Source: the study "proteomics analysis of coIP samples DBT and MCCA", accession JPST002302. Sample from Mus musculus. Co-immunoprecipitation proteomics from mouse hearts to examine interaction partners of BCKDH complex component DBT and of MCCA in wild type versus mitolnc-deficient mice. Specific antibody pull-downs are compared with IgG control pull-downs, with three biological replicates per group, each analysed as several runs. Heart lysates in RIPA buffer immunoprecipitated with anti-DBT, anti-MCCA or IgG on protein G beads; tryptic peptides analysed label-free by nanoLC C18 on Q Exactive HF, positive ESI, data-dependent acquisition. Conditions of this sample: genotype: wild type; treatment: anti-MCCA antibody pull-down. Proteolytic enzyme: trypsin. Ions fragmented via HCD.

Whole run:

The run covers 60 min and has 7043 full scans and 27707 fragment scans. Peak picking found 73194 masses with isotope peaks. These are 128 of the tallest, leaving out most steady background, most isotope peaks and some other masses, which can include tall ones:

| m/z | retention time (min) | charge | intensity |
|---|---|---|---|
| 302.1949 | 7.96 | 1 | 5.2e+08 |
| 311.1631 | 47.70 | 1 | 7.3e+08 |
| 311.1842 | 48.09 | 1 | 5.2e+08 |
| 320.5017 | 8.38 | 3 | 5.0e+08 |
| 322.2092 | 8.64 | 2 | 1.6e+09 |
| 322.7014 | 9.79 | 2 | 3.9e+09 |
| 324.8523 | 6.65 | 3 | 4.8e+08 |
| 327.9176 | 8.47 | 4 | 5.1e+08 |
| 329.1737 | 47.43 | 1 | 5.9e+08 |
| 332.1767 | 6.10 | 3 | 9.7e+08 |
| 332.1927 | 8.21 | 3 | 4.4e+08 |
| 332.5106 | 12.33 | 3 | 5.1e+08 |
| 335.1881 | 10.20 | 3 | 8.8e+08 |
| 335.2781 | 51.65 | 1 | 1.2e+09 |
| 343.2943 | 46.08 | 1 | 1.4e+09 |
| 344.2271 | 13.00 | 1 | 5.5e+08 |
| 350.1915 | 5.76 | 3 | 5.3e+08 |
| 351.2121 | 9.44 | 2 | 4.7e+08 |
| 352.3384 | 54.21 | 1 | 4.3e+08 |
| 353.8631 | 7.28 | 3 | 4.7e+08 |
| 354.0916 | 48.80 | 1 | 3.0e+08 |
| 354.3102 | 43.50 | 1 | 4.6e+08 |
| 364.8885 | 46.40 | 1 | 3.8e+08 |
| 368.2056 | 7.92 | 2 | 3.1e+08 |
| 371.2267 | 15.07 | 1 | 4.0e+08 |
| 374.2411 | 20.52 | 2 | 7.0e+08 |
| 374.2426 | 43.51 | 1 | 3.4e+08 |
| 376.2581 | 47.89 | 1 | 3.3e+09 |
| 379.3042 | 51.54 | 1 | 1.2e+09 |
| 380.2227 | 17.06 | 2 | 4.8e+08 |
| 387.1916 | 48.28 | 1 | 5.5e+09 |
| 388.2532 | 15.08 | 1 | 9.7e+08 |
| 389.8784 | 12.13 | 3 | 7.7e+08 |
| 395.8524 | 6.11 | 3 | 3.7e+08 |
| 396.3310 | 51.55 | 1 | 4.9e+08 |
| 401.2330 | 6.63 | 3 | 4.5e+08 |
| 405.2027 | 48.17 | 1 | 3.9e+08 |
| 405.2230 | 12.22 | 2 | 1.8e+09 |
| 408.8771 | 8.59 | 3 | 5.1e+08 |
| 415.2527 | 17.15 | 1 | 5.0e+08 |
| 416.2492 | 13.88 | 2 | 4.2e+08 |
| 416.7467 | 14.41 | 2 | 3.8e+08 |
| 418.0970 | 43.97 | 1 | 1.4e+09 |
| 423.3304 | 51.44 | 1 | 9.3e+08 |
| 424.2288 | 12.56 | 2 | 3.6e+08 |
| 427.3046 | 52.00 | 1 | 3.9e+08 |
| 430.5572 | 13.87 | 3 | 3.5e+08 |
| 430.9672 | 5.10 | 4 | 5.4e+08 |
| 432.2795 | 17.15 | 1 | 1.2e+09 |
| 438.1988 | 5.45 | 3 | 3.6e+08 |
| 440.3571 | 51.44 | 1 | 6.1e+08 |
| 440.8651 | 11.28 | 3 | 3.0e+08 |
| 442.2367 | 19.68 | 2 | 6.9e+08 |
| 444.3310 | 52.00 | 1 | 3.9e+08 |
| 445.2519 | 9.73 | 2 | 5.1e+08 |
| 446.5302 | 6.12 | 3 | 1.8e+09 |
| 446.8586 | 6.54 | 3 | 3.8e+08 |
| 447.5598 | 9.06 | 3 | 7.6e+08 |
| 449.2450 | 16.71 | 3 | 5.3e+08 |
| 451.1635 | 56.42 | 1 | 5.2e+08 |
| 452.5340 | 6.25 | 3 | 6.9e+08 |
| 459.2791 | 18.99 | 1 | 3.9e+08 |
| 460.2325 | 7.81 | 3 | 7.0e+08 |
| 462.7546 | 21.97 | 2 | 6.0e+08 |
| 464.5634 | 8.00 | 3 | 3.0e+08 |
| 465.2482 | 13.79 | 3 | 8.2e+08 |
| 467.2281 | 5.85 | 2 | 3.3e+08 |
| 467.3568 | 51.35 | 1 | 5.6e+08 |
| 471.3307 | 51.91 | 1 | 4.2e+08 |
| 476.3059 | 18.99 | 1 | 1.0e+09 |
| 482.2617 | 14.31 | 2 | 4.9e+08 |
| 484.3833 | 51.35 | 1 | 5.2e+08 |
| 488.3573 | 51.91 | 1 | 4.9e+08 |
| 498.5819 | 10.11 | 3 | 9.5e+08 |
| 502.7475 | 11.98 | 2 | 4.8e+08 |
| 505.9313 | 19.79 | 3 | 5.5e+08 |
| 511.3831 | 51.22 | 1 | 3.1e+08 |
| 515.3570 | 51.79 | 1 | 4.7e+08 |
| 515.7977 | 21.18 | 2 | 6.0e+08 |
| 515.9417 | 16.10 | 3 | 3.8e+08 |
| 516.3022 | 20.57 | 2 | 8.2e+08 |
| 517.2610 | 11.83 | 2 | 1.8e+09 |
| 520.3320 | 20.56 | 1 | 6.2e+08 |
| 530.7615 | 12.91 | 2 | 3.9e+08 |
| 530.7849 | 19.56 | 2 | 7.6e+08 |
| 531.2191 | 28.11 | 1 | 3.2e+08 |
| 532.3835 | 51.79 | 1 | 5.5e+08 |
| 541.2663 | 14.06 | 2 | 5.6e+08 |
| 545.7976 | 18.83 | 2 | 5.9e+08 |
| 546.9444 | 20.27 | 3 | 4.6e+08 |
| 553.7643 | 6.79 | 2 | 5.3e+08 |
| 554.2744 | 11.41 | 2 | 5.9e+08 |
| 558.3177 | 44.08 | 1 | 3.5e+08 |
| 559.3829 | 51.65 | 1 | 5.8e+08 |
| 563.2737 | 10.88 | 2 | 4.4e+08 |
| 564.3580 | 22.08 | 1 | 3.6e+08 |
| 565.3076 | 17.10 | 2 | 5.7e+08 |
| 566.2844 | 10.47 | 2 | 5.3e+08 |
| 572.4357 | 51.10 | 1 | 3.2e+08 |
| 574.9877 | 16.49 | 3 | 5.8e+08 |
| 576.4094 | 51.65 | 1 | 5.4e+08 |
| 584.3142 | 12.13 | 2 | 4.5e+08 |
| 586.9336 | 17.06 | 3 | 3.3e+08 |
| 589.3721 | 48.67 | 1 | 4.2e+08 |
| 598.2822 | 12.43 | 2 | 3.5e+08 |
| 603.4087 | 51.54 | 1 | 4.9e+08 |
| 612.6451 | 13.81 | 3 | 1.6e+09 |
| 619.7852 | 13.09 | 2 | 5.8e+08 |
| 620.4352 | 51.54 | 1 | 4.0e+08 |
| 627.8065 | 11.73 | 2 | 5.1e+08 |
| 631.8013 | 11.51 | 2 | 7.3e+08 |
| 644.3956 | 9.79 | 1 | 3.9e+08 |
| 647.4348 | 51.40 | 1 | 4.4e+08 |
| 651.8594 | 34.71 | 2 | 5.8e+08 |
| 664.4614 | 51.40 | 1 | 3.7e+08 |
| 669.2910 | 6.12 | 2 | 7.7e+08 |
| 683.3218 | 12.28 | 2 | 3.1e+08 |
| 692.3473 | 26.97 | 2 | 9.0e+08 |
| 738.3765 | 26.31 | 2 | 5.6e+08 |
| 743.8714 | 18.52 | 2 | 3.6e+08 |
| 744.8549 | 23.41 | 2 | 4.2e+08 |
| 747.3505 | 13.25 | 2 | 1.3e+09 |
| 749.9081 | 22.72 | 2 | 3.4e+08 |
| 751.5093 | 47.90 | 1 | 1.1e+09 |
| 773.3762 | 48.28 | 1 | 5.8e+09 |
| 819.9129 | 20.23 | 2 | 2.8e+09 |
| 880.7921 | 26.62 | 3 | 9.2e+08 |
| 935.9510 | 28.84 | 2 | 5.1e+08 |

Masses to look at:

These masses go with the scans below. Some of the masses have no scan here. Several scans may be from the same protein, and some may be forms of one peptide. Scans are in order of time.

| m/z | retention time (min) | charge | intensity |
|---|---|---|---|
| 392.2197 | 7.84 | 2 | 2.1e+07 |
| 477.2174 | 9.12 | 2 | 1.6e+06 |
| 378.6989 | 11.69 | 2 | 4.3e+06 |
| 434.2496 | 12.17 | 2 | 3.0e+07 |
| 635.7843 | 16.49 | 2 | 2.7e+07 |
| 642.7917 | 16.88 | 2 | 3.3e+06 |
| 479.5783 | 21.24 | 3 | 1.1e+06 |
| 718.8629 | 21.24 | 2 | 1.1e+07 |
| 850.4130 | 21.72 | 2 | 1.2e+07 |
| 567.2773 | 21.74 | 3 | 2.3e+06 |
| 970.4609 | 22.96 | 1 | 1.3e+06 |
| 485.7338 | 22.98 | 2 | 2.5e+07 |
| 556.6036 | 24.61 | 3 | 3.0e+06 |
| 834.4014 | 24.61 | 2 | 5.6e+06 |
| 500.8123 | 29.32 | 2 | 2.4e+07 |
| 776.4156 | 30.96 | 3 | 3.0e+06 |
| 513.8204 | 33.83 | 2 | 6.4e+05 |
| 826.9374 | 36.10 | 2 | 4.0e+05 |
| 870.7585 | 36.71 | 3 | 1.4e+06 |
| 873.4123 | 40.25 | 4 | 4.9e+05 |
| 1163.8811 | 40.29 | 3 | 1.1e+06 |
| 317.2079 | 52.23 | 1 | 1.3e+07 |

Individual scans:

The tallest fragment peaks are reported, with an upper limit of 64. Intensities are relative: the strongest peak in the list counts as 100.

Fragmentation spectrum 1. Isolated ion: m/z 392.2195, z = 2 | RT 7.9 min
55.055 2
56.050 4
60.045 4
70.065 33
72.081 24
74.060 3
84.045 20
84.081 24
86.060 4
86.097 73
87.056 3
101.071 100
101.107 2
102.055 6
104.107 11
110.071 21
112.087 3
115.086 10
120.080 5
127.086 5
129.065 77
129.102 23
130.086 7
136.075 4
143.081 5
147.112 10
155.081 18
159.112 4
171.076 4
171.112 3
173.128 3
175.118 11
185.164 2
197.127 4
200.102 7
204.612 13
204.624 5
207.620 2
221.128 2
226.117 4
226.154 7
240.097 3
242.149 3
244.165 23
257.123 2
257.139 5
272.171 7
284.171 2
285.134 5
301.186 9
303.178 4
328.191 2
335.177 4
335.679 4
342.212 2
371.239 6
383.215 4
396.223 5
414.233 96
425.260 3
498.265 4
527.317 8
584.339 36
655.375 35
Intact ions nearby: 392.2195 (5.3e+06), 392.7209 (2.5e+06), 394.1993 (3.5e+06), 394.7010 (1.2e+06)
Assignment: QLSNPPK
Certainty: 90%
Competing matches: none close
Protein: Pro-epidermal growth factor (Egf, P01132)
Peak labels: 147.112 -> y1, 244.165 -> y2, 655.375 -> y6, 328.191 -> y6++, 242.149 -> b2, 129.102 -> y1-H2O, 130.086 -> y1-NH3, 226.154 -> y2-H2O, 101.071 -> a1, 301.186 -> a3, 383.215 -> parent-H2O++, 60.045 -> imm(S), 70.065 -> imm(P), 84.045 -> imm(Q-NH3), 84.081 -> imm(K-NH3), 86.097 -> imm(L/I), 87.056 -> imm(N), 101.107 -> imm(K)

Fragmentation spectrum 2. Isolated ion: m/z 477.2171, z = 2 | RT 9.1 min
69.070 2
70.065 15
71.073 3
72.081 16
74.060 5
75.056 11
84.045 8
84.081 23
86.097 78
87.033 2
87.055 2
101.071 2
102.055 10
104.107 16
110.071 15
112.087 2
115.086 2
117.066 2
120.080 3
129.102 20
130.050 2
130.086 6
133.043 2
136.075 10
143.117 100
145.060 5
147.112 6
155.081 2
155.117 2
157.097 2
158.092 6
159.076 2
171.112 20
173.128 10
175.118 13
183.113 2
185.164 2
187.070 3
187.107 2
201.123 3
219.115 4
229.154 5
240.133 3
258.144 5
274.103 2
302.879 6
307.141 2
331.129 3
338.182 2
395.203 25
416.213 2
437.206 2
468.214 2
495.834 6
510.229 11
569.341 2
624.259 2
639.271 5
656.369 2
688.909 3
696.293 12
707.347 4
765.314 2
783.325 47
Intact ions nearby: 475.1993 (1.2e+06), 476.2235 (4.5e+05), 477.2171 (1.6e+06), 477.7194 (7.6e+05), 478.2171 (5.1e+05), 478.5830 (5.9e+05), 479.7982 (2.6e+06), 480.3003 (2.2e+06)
Assignment: GISGEDGYR
Certainty: 99%
Competing matches: none close
Protein: Collagen, type VI, alpha 3 (Col6a3, J3QQ16)
Peak labels: 175.118 -> y1, 338.182 -> y2, 395.203 -> y3, 510.229 -> y4, 639.271 -> y5, 696.293 -> y6, 783.325 -> y7, 171.112 -> b2, 258.144 -> b3, 158.092 -> y1-NH3, 765.314 -> y7-H2O, 240.133 -> b3-H2O, 143.117 -> a2, 468.214 -> parent-H2O++, 117.066 -> int. SG-CO, 145.060 -> int. SG, 159.076 -> int. GE-CO, 173.128 -> int. IS-CO, 183.113 -> int. IS-H2O, 187.070 -> int. GE, 201.123 -> int. IS, 274.103 -> int. SGE, 84.045 -> imm(E-H2O), 86.097 -> imm(L/I), 102.055 -> imm(E), 112.087 -> imm(R-NH3), 136.075 -> imm(Y)

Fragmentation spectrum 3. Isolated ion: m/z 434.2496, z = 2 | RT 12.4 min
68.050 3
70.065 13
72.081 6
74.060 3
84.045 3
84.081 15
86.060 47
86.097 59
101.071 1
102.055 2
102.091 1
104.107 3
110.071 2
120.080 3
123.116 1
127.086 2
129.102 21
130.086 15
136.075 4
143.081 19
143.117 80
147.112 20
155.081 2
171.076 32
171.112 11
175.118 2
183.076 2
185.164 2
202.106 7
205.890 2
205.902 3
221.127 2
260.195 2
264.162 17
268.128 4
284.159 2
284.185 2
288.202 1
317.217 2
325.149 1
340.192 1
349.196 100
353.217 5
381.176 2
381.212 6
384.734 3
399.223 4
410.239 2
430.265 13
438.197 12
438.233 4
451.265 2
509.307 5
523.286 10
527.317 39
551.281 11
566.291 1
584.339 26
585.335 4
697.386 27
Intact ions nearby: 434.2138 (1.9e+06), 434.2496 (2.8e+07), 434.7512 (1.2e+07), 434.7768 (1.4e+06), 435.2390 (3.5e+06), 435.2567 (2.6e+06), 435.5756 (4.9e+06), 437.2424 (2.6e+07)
Assignment: [+42.0106]-LQPGSVPK
Certainty: 90%
Competing matches: none close
Protein: Calponin-2 (Cnn2, Q08093)
Peak labels: 147.112 -> y1, 430.265 -> y4, 584.339 -> y6, 284.159 -> b2, 381.212 -> b3, 438.233 -> b4, 129.102 -> y1-H2O, 130.086 -> y1-NH3, 353.217 -> a3, 410.239 -> a4, 70.065 -> imm(P), 72.081 -> imm(V), 84.045 -> imm(Q-NH3), 84.081 -> imm(K-NH3), 86.097 -> imm(L/I), 101.071 -> imm(Q)

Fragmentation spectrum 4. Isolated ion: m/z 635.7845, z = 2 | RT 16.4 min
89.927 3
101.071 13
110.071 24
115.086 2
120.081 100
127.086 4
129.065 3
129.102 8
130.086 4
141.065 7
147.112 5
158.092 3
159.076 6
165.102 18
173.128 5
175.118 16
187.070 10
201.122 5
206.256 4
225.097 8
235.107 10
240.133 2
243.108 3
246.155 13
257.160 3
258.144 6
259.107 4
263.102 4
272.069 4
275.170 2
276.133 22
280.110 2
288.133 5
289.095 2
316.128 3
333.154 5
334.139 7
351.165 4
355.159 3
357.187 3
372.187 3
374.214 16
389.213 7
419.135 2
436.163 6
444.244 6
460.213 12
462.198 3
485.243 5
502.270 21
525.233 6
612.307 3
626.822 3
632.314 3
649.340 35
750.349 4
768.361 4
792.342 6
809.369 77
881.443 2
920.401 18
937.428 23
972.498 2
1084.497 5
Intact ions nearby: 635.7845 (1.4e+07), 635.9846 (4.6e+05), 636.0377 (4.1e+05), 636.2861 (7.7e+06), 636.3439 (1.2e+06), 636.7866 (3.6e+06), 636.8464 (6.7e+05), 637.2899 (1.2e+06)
Assignment: ADFQC[+57.0215]FQQAR
Certainty: 99%
Competing matches: none close
Protein: Collagen alpha-1(XV) chain (Col15a1, O35206) (or a close relative)
Peak labels: 175.118 -> y1, 246.155 -> y2, 374.214 -> y3, 502.270 -> y4, 649.340 -> y5, 809.369 -> y6, 937.428 -> y7, 1084.497 -> y8, 187.070 -> b2, 334.139 -> b3, 462.198 -> b4, 158.092 -> y1-NH3, 357.187 -> y3-NH3, 485.243 -> y4-NH3, 632.314 -> y5-NH3, 792.342 -> y6-NH3, 920.401 -> y7-NH3, 316.128 -> b3-H2O, 159.076 -> a2, 235.107 -> int. DF-CO, 263.102 -> int. DF, 276.133 -> int. FQ, 289.095 -> int. QC[+57.0215], 436.163 -> int. FQC[+57.0215], 101.071 -> imm(Q), 120.081 -> imm(F)

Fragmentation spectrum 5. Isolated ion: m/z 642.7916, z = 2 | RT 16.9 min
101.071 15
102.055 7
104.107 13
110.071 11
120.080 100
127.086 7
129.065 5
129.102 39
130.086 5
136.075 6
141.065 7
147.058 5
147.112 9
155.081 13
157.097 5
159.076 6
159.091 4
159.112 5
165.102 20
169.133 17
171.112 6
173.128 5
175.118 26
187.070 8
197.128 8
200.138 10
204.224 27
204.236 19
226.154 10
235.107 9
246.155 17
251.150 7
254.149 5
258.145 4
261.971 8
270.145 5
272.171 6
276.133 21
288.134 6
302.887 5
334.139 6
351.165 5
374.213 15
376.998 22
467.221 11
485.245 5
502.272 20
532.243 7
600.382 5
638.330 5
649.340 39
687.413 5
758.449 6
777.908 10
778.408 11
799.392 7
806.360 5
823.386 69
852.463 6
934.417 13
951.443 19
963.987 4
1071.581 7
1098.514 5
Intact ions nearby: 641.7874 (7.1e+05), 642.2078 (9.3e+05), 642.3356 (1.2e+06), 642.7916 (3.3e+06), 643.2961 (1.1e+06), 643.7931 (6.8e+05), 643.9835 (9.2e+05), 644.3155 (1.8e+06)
Compared with scan 4, this peptide measures about 14.01 Da heavier. The peaks in common include that scan's b2, b3, y1, y2, y3, y4 and y5. Shifted by that mass: that scan's y6 to 823.386, y7 to 951.443, y8 to 1098.514.
Assignment: ADFQC[+71.0371]FQQAR
Certainty: 90%
Competing matches: none close
Protein: Collagen alpha-1(XV) chain (Col15a1, O35206) (or a close relative)
Peak labels: 175.118 -> y1, 246.155 -> y2, 374.213 -> y3, 502.272 -> y4, 649.340 -> y5, 823.386 -> y6, 951.443 -> y7, 1098.514 -> y8, 187.070 -> b2, 334.139 -> b3, 485.245 -> y4-NH3, 806.360 -> y6-NH3, 934.417 -> y7-NH3, 159.076 -> a2, 276.133 -> int. FQ, 101.071 -> imm(Q), 120.080 -> imm(F)

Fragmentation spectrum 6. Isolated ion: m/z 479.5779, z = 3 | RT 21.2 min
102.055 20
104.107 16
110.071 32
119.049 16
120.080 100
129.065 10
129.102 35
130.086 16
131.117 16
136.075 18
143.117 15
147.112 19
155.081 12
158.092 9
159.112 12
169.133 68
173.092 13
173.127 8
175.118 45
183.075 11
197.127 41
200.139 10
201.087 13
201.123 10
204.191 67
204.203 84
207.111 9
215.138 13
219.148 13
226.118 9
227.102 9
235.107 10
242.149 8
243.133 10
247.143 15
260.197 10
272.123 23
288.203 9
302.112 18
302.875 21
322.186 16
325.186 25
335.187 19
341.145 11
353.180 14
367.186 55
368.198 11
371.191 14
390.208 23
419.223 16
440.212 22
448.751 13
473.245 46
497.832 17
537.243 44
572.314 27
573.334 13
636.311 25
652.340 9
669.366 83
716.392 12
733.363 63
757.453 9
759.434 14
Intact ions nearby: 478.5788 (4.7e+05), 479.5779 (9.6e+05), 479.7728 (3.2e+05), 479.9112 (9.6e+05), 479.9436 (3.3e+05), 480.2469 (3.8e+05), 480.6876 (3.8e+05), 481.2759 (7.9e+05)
Assignment: EAAVFSVPVM[+15.9949]TNR
Certainty: 99%
Competing matches: none close
Protein: Collagen alpha-1(XV) chain (Col15a1, O35206)
Peak labels: 175.118 -> y1, 390.208 -> y3, 537.243 -> y4, 636.311 -> y5, 733.363 -> y6, 367.186 -> y6++, 201.087 -> b2, 272.123 -> b3, 371.191 -> b4, 158.092 -> y1-NH3, 473.245 -> y4-CH4SO, 572.314 -> y5-CH4SO, 669.366 -> y6-CH4SO, 335.187 -> y6-CH4SO++, 183.075 -> b2-H2O, 353.180 -> b4-H2O, 102.055 -> a1, 173.092 -> a2, 242.149 -> int. AAV, 120.080 -> imm(F)

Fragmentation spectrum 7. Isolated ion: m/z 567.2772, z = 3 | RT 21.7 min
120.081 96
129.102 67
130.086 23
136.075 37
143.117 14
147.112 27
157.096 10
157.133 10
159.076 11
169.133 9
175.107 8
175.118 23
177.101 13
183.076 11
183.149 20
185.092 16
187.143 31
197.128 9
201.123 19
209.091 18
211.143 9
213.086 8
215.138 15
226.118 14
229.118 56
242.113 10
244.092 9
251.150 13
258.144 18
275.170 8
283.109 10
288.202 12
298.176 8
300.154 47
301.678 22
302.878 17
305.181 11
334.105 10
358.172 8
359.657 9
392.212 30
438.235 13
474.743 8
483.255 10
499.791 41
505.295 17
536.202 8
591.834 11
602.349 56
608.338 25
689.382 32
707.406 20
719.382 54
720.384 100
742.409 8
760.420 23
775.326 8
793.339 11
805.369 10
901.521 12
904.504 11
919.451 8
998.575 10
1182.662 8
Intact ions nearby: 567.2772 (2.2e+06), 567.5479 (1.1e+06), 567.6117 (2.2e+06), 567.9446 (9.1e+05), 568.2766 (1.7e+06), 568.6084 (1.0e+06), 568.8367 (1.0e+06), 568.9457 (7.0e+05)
Assignment: TTDM[+15.9949]AVTGFASPLSTGK
Certainty: 99%
Competing matches: none close
Protein: Collagen alpha-1(XV) chain (Col15a1, O35206)
Peak labels: 147.112 -> y1, 305.181 -> y3, 392.212 -> y4, 505.295 -> y5, 602.349 -> y6, 301.678 -> y6++, 689.382 -> y7, 760.420 -> y8, 536.202 -> b5, 793.339 -> b8, 129.102 -> y1-H2O, 130.086 -> y1-NH3, 742.409 -> y8-H2O, 185.092 -> b2-H2O, 775.326 -> b8-H2O, 175.107 -> a2, 258.144 -> int. VTG, 298.176 -> int. SPL, 334.105 -> int. DM[+15.9949]A, 120.081 -> imm(F)

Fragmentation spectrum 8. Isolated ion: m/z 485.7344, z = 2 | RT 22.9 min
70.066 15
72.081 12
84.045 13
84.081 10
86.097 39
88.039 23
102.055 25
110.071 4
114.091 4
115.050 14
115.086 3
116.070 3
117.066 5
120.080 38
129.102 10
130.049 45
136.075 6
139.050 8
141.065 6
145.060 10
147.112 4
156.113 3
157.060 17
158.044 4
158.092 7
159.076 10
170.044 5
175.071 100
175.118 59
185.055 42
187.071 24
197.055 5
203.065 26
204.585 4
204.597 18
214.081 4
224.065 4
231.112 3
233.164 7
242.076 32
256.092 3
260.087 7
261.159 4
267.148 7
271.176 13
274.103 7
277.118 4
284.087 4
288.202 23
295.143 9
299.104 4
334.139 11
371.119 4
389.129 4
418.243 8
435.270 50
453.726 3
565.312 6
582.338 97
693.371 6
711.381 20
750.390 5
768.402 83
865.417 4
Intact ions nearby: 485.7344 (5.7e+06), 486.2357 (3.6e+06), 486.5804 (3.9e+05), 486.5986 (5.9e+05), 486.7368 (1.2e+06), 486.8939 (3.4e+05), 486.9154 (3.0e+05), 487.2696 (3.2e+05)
Assignment: DSGEFFIR
Certainty: 99%
Competing matches: none close
Protein: Collagen alpha-1(XV) chain (Col15a1, O35206)
Peak labels: 175.118 -> y1, 288.202 -> y2, 435.270 -> y3, 582.338 -> y4, 711.381 -> y5, 768.402 -> y6, 203.065 -> b2, 260.087 -> b3, 389.129 -> b4, 158.092 -> y1-NH3, 271.176 -> y2-NH3, 418.243 -> y3-NH3, 565.312 -> y4-NH3, 693.371 -> y5-H2O, 750.390 -> y6-H2O, 185.055 -> b2-H2O, 242.076 -> b3-H2O, 371.119 -> b4-H2O, 88.039 -> a1, 175.071 -> a2, 117.066 -> int. SG-CO, 145.060 -> int. SG, 159.076 -> int. GE-CO, 187.071 -> int. GE, 233.164 -> int. FI-CO, 256.092 -> int. SGE-H2O, 261.159 -> int. FI, 267.148 -> int. FF-CO, 274.103 -> int. SGE, 277.118 -> int. EF, 295.143 -> int. FF, 334.139 -> int. GEF, 84.045 -> imm(E-H2O), 86.097 -> imm(L/I), 102.055 -> imm(E), 120.080 -> imm(F)

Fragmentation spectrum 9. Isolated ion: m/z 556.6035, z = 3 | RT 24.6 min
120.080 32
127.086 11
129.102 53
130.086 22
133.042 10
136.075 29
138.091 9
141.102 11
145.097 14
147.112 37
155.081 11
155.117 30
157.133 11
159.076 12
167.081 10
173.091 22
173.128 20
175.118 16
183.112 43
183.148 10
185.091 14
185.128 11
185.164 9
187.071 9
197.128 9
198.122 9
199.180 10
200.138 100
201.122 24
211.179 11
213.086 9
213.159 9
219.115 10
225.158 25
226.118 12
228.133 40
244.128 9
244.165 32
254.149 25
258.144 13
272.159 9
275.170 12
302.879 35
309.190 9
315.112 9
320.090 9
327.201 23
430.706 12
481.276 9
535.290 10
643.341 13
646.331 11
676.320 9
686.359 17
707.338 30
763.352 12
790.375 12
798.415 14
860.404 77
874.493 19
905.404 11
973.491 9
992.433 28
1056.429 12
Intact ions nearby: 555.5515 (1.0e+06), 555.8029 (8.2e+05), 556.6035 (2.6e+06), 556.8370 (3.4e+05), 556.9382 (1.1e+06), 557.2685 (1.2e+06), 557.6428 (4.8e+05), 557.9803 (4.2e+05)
Assignment: NLVTALSDM[+15.9949]GDM[+15.9949]LQK
Certainty: 99%
Competing matches: none close
Protein: Collagen alpha-1(XV) chain (Col15a1, O35206)
Peak labels: 147.112 -> y1, 275.170 -> y2, 138.091 -> y2++, 535.290 -> y4, 707.338 -> y6, 1056.429 -> y9, 228.133 -> b2, 327.201 -> b3, 129.102 -> y1-H2O, 130.086 -> y1-NH3, 258.144 -> y2-NH3, 643.341 -> y6-CH4SO, 790.375 -> y7-CH4SO, 905.404 -> y8-CH4SO, 992.433 -> y9-CH4SO, 309.190 -> b3-H2O, 481.276 -> b5-H2O, 200.138 -> a2, 254.149 -> int. VTA-H2O, 272.159 -> int. VTA, 320.090 -> int. DM[+15.9949]G

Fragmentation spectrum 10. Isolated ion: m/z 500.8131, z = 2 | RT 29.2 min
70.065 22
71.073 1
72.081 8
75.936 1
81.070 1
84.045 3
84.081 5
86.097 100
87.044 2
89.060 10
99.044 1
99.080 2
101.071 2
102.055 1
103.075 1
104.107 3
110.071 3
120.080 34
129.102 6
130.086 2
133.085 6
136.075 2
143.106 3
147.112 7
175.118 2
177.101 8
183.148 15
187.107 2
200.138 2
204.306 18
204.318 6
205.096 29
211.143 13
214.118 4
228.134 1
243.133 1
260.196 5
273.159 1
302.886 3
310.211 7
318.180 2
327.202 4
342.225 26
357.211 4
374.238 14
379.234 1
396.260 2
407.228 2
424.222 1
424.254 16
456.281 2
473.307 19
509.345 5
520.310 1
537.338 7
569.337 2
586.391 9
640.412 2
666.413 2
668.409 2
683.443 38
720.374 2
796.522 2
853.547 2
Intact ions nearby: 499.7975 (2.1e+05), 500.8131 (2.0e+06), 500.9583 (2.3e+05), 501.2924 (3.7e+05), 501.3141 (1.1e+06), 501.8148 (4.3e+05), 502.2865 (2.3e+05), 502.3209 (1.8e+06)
Assignment: FGLPIVNLK
Certainty: 99%
Competing matches: none close
Protein: Collagen alpha-1(XV) chain (Col15a1, O35206)
Peak labels: 147.112 -> y1, 260.196 -> y2, 374.238 -> y3, 473.307 -> y4, 586.391 -> y5, 683.443 -> y6, 342.225 -> y6++, 796.522 -> y7, 853.547 -> y8, 205.096 -> b2, 318.180 -> b3, 129.102 -> y1-H2O, 130.086 -> y1-NH3, 357.211 -> y3-NH3, 456.281 -> y4-NH3, 666.413 -> y6-NH3, 177.101 -> a2, 183.148 -> int. LP-CO, 200.138 -> int. NL-CO, 211.143 -> int. LP, 214.118 -> int. VN, 228.134 -> int. NL, 310.211 -> int. PIV, 327.202 -> int. IVN, 424.254 -> int. PIVN, 537.338 -> int. PIVNL, 70.065 -> imm(P), 72.081 -> imm(V), 84.081 -> imm(K-NH3), 86.097 -> imm(L/I), 120.080 -> imm(F)

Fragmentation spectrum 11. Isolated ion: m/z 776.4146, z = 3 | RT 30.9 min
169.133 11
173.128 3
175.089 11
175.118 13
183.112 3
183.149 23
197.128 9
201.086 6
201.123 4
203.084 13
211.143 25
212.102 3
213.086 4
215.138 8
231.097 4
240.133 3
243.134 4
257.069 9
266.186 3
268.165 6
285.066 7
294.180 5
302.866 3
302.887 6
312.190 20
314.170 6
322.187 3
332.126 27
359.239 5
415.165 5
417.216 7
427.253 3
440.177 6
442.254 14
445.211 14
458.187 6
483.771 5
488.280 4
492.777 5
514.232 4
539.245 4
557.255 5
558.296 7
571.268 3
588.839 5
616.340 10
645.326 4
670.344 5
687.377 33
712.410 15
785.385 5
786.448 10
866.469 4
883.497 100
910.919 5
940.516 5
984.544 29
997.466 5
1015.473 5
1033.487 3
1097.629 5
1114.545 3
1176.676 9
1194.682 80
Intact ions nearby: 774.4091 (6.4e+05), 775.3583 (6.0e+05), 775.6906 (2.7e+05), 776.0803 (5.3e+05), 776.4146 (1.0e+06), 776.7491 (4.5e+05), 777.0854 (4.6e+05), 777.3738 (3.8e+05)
Assignment: not identified

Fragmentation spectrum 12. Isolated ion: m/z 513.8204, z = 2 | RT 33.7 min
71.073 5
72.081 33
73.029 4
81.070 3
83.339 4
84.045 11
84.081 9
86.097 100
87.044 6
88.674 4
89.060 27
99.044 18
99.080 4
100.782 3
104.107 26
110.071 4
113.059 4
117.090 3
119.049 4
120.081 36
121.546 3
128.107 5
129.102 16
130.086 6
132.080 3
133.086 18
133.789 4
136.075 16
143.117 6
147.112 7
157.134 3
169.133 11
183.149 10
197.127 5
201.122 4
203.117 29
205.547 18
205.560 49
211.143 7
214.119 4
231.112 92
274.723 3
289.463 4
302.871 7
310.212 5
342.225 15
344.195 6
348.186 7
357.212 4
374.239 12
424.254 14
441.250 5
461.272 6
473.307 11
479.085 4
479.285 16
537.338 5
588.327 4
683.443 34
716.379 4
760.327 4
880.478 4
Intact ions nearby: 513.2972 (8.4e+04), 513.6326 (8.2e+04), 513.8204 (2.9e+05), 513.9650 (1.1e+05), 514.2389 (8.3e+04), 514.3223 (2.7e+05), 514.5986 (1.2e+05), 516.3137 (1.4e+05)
Relative to scan 10, the neutral mass is about 26.01 Da heavier. Recurring here: scan 10's y1, y3, y4, y6 and y6++. Moved by the same mass: scan 10's b2 to 231.112, b3 to 344.195.
Assignment: [+26.0157]-FGLPIVNLK
Certainty: 85%
Competing matches: anything else - 15%
Protein: Collagen alpha-1(XV) chain (Col15a1, O35206)
Peak labels: 147.112 -> y1, 374.239 -> y3, 473.307 -> y4, 683.443 -> y6, 342.225 -> y6++, 231.112 -> b2, 344.195 -> b3, 441.250 -> b4, 129.102 -> y1-H2O, 130.086 -> y1-NH3, 357.212 -> y3-NH3, 203.117 -> a2, 183.149 -> int. LP-CO, 211.143 -> int. LP, 214.119 -> int. VN, 310.212 -> int. PIV, 424.254 -> int. PIVN, 537.338 -> int. PIVNL, 72.081 -> imm(V), 84.081 -> imm(K-NH3), 86.097 -> imm(L/I), 120.081 -> imm(F)

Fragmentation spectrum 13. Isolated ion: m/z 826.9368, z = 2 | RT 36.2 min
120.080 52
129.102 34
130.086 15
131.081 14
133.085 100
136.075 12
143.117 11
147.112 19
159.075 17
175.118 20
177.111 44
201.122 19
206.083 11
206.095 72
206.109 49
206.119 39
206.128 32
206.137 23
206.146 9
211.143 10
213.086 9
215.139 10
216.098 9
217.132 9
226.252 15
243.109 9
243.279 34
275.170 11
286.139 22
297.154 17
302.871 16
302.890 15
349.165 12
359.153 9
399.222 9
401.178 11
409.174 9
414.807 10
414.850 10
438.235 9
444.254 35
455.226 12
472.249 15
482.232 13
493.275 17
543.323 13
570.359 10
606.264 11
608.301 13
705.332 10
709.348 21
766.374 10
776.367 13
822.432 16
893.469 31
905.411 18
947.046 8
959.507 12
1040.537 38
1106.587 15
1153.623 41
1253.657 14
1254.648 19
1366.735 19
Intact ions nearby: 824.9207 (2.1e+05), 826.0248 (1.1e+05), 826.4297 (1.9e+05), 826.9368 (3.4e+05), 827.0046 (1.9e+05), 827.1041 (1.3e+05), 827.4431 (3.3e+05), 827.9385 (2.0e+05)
Assignment: SAQGGVLFAITDAFQK
Certainty: 99%
Competing matches: none close
Protein: Collagen alpha-1(XV) chain (Col15a1, O35206)
Peak labels: 147.112 -> y1, 275.170 -> y2, 493.275 -> y4, 608.301 -> y5, 709.348 -> y6, 822.432 -> y7, 893.469 -> y8, 1040.537 -> y9, 1153.623 -> y10, 1366.735 -> y13, 159.075 -> b2, 401.178 -> b5, 129.102 -> y1-H2O, 130.086 -> y1-NH3, 438.235 -> y8-H2O++, 482.232 -> b6-H2O, 131.081 -> a2, 243.109 -> int. QGG, 120.080 -> imm(F)

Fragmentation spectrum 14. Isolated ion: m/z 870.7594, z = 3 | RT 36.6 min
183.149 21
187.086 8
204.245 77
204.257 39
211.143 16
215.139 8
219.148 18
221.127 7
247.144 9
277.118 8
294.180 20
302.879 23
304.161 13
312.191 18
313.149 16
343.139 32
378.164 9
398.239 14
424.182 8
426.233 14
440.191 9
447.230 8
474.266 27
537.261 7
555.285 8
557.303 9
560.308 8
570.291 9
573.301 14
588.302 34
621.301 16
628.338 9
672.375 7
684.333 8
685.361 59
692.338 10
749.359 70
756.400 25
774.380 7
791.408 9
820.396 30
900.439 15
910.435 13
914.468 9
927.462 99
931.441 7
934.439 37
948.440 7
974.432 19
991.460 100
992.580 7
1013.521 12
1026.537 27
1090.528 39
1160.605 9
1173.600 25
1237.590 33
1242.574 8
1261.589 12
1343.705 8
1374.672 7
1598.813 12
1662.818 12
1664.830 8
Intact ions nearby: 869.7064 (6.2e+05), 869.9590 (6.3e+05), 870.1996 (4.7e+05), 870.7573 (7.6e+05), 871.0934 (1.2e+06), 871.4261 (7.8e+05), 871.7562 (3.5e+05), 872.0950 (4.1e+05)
Assignment: SSWPLTFEPSAGIFVGNAGAM[+15.9949]GLER
Certainty: 90%
Competing matches: none close
Protein: Collagen alpha-1(XV) chain (Col15a1, O35206)
Peak labels: 304.161 -> y2, 474.266 -> y4, 621.301 -> y5, 692.338 -> y6, 749.359 -> y7, 820.396 -> y8, 934.439 -> y9, 991.460 -> y10, 1090.528 -> y11, 1237.590 -> y12, 1662.818 -> y17, 948.440 -> b8, 557.303 -> y5-CH4SO, 628.338 -> y6-CH4SO, 685.361 -> y7-CH4SO, 756.400 -> y8-CH4SO, 927.462 -> y10-CH4SO, 974.432 -> y10-NH3, 1173.600 -> y12-CH4SO, 1343.705 -> y14-CH4SO, 774.380 -> y16-H2O++, 343.139 -> b3-H2O, 440.191 -> b4-H2O, 1242.574 -> b12-H2O, 294.180 -> int. PLT-H2O, 312.191 -> int. PLT, 313.149 -> int. PSAG, 378.164 -> int. TFE, 426.233 -> int. PSAGI, 573.301 -> int. PSAGIF, 588.302 -> int. PLTFE

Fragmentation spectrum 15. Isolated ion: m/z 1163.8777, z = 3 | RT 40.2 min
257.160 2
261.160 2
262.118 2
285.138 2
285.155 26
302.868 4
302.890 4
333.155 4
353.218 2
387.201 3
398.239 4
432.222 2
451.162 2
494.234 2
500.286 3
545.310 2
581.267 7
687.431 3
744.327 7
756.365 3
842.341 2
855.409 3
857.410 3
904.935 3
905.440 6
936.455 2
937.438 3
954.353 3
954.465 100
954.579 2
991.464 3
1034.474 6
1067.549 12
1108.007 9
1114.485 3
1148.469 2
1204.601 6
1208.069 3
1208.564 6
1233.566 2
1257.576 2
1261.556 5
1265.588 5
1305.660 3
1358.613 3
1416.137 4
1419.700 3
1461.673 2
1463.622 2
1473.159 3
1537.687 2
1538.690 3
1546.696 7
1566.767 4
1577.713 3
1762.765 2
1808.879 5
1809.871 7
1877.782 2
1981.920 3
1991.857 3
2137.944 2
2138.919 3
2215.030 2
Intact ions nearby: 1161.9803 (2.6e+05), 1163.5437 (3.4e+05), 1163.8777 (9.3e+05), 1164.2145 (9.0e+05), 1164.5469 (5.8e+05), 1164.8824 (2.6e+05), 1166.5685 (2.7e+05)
Assignment: GQVLFNN[+0.9840]WDSIFSGDGGQFNTHIPIYSFDGR
Certainty: 90%
Competing matches: GQVLFN[+0.9840]NWDSIFSGDGGQFNTHIPIYSFDGR - 5%
Protein: Collagen alpha-1(XV) chain (Col15a1, O35206)
Peak labels, assuming the first: 494.234 -> y4, 581.267 -> y5, 744.327 -> y6, 857.410 -> y7, 954.465 -> y8, 1067.549 -> y9, 1204.601 -> y10, 1305.660 -> y11, 1419.700 -> y12, 1566.767 -> y13, 1808.879 -> y16, 904.935 -> y16++, 1034.474 -> y19++, 2215.030 -> y20, 1108.007 -> y20++, 1208.069 -> y22++, 1265.588 -> y23++, 1358.613 -> y24++, 1416.137 -> y25++, 1473.159 -> y26++, 1546.696 -> y27++, 285.155 -> b3, 398.239 -> b4, 545.310 -> b5, 936.455 -> y8-H2O, 937.438 -> y8-NH3, 1537.687 -> y27-H2O++, 756.365 -> b7-H2O, 1257.576 -> b11-H2O, 257.160 -> a3, 261.160 -> int. LF, 262.118 -> int. FN, 333.155 -> int. GQF, 905.440 -> y16++ 13C, 1208.564 -> y22++ 13C, 1809.871 -> y16 13C

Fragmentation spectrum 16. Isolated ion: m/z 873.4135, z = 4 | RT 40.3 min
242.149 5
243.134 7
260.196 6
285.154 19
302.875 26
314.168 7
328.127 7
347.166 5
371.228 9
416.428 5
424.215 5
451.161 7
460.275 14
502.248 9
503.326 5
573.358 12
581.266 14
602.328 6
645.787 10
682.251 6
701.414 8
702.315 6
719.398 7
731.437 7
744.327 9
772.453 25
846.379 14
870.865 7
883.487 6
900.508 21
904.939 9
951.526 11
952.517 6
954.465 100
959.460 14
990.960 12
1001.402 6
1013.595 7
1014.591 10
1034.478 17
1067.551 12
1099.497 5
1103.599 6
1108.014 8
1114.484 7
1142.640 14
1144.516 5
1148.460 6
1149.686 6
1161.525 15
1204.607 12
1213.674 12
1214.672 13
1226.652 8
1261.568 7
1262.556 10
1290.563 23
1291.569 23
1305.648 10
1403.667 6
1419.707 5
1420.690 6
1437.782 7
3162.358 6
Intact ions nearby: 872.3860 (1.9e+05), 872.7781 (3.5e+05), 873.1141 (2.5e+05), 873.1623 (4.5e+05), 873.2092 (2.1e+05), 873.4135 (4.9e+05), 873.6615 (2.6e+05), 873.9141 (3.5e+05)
Assignment: GQVLFNNWDSIFSGDGGQFNTHIPIYSFDGR via the M+2 peak
Certainty: 99%
Competing matches: none close
Protein: Collagen alpha-1(XV) chain (Col15a1, O35206)
Peak labels: 347.166 -> y3, 581.266 -> y5, 744.327 -> y6, 954.465 -> y8, 1067.551 -> y9, 1204.607 -> y10, 1305.648 -> y11, 1419.707 -> y12, 904.939 -> y16++, 990.960 -> y18++, 1034.478 -> y19++, 1108.014 -> y20++, 285.154 -> b3, 959.460 -> b8, 1161.525 -> b10, 1099.497 -> y20-NH3++, 1144.516 -> b10-NH3, 1403.667 -> b12-H2O

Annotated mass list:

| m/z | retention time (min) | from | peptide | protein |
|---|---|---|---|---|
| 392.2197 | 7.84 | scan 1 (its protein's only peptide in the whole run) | QLSNPPK | Egf (rests on one peptide) |
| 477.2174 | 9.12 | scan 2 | GISGEDGYR | Col6a3 |
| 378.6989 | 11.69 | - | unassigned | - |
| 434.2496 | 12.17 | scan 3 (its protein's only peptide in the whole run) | [+42.0106]-LQPGSVPK | Cnn2 (rests on one peptide) |
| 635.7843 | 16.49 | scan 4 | ADFQC[+57.0215]FQQAR | Col15a1 (or a close relative) |
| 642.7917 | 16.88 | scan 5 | ADFQC[+71.0371]FQQAR | Col15a1 (or a close relative) |
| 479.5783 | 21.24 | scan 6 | EAAVFSVPVM[+15.9949]TNR | Col15a1 |
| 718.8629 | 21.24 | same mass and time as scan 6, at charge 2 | EAAVFSVPVM[+15.9949]TNR | Col15a1 |
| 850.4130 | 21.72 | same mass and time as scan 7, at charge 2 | TTDM[+15.9949]AVTGFASPLSTGK | Col15a1 |
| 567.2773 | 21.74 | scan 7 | TTDM[+15.9949]AVTGFASPLSTGK | Col15a1 |
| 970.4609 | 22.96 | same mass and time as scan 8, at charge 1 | DSGEFFIR | Col15a1 |
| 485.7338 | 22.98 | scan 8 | DSGEFFIR | Col15a1 |
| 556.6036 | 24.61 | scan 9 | NLVTALSDM[+15.9949]GDM[+15.9949]LQK | Col15a1 |
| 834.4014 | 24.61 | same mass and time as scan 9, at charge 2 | NLVTALSDM[+15.9949]GDM[+15.9949]LQK | Col15a1 |
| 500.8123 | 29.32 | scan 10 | FGLPIVNLK | Col15a1 |
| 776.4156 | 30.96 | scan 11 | unassigned | - |
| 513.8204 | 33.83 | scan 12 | [+26.0157]-FGLPIVNLK | Col15a1 |
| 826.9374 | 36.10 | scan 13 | SAQGGVLFAITDAFQK | Col15a1 |
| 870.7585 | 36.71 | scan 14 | SSWPLTFEPSAGIFVGNAGAM[+15.9949]GLER | Col15a1 |
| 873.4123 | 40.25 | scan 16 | GQVLFNNWDSIFSGDGGQFNTHIPIYSFDGR via the M+2 peak | Col15a1 |
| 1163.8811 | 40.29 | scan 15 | GQVLFNN[+0.9840]WDSIFSGDGGQFNTHIPIYSFDGR (site uncertain) | Col15a1 |
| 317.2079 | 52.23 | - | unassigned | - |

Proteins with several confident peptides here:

- Scans 4, 5, 6, 7, 8, 9, 10, 12, 13, 14, 15 and 16: 9 peptides of Collagen alpha-1(XV) chain (Col15a1, O35206). These scans cover residues 101-116, 148-160, 190-214, 1112-1126, 1140-1147, 1212-1221, 1250-1289 and 1323-1339 of its 1367 residues. 1 of the peptides could also come from a close relative.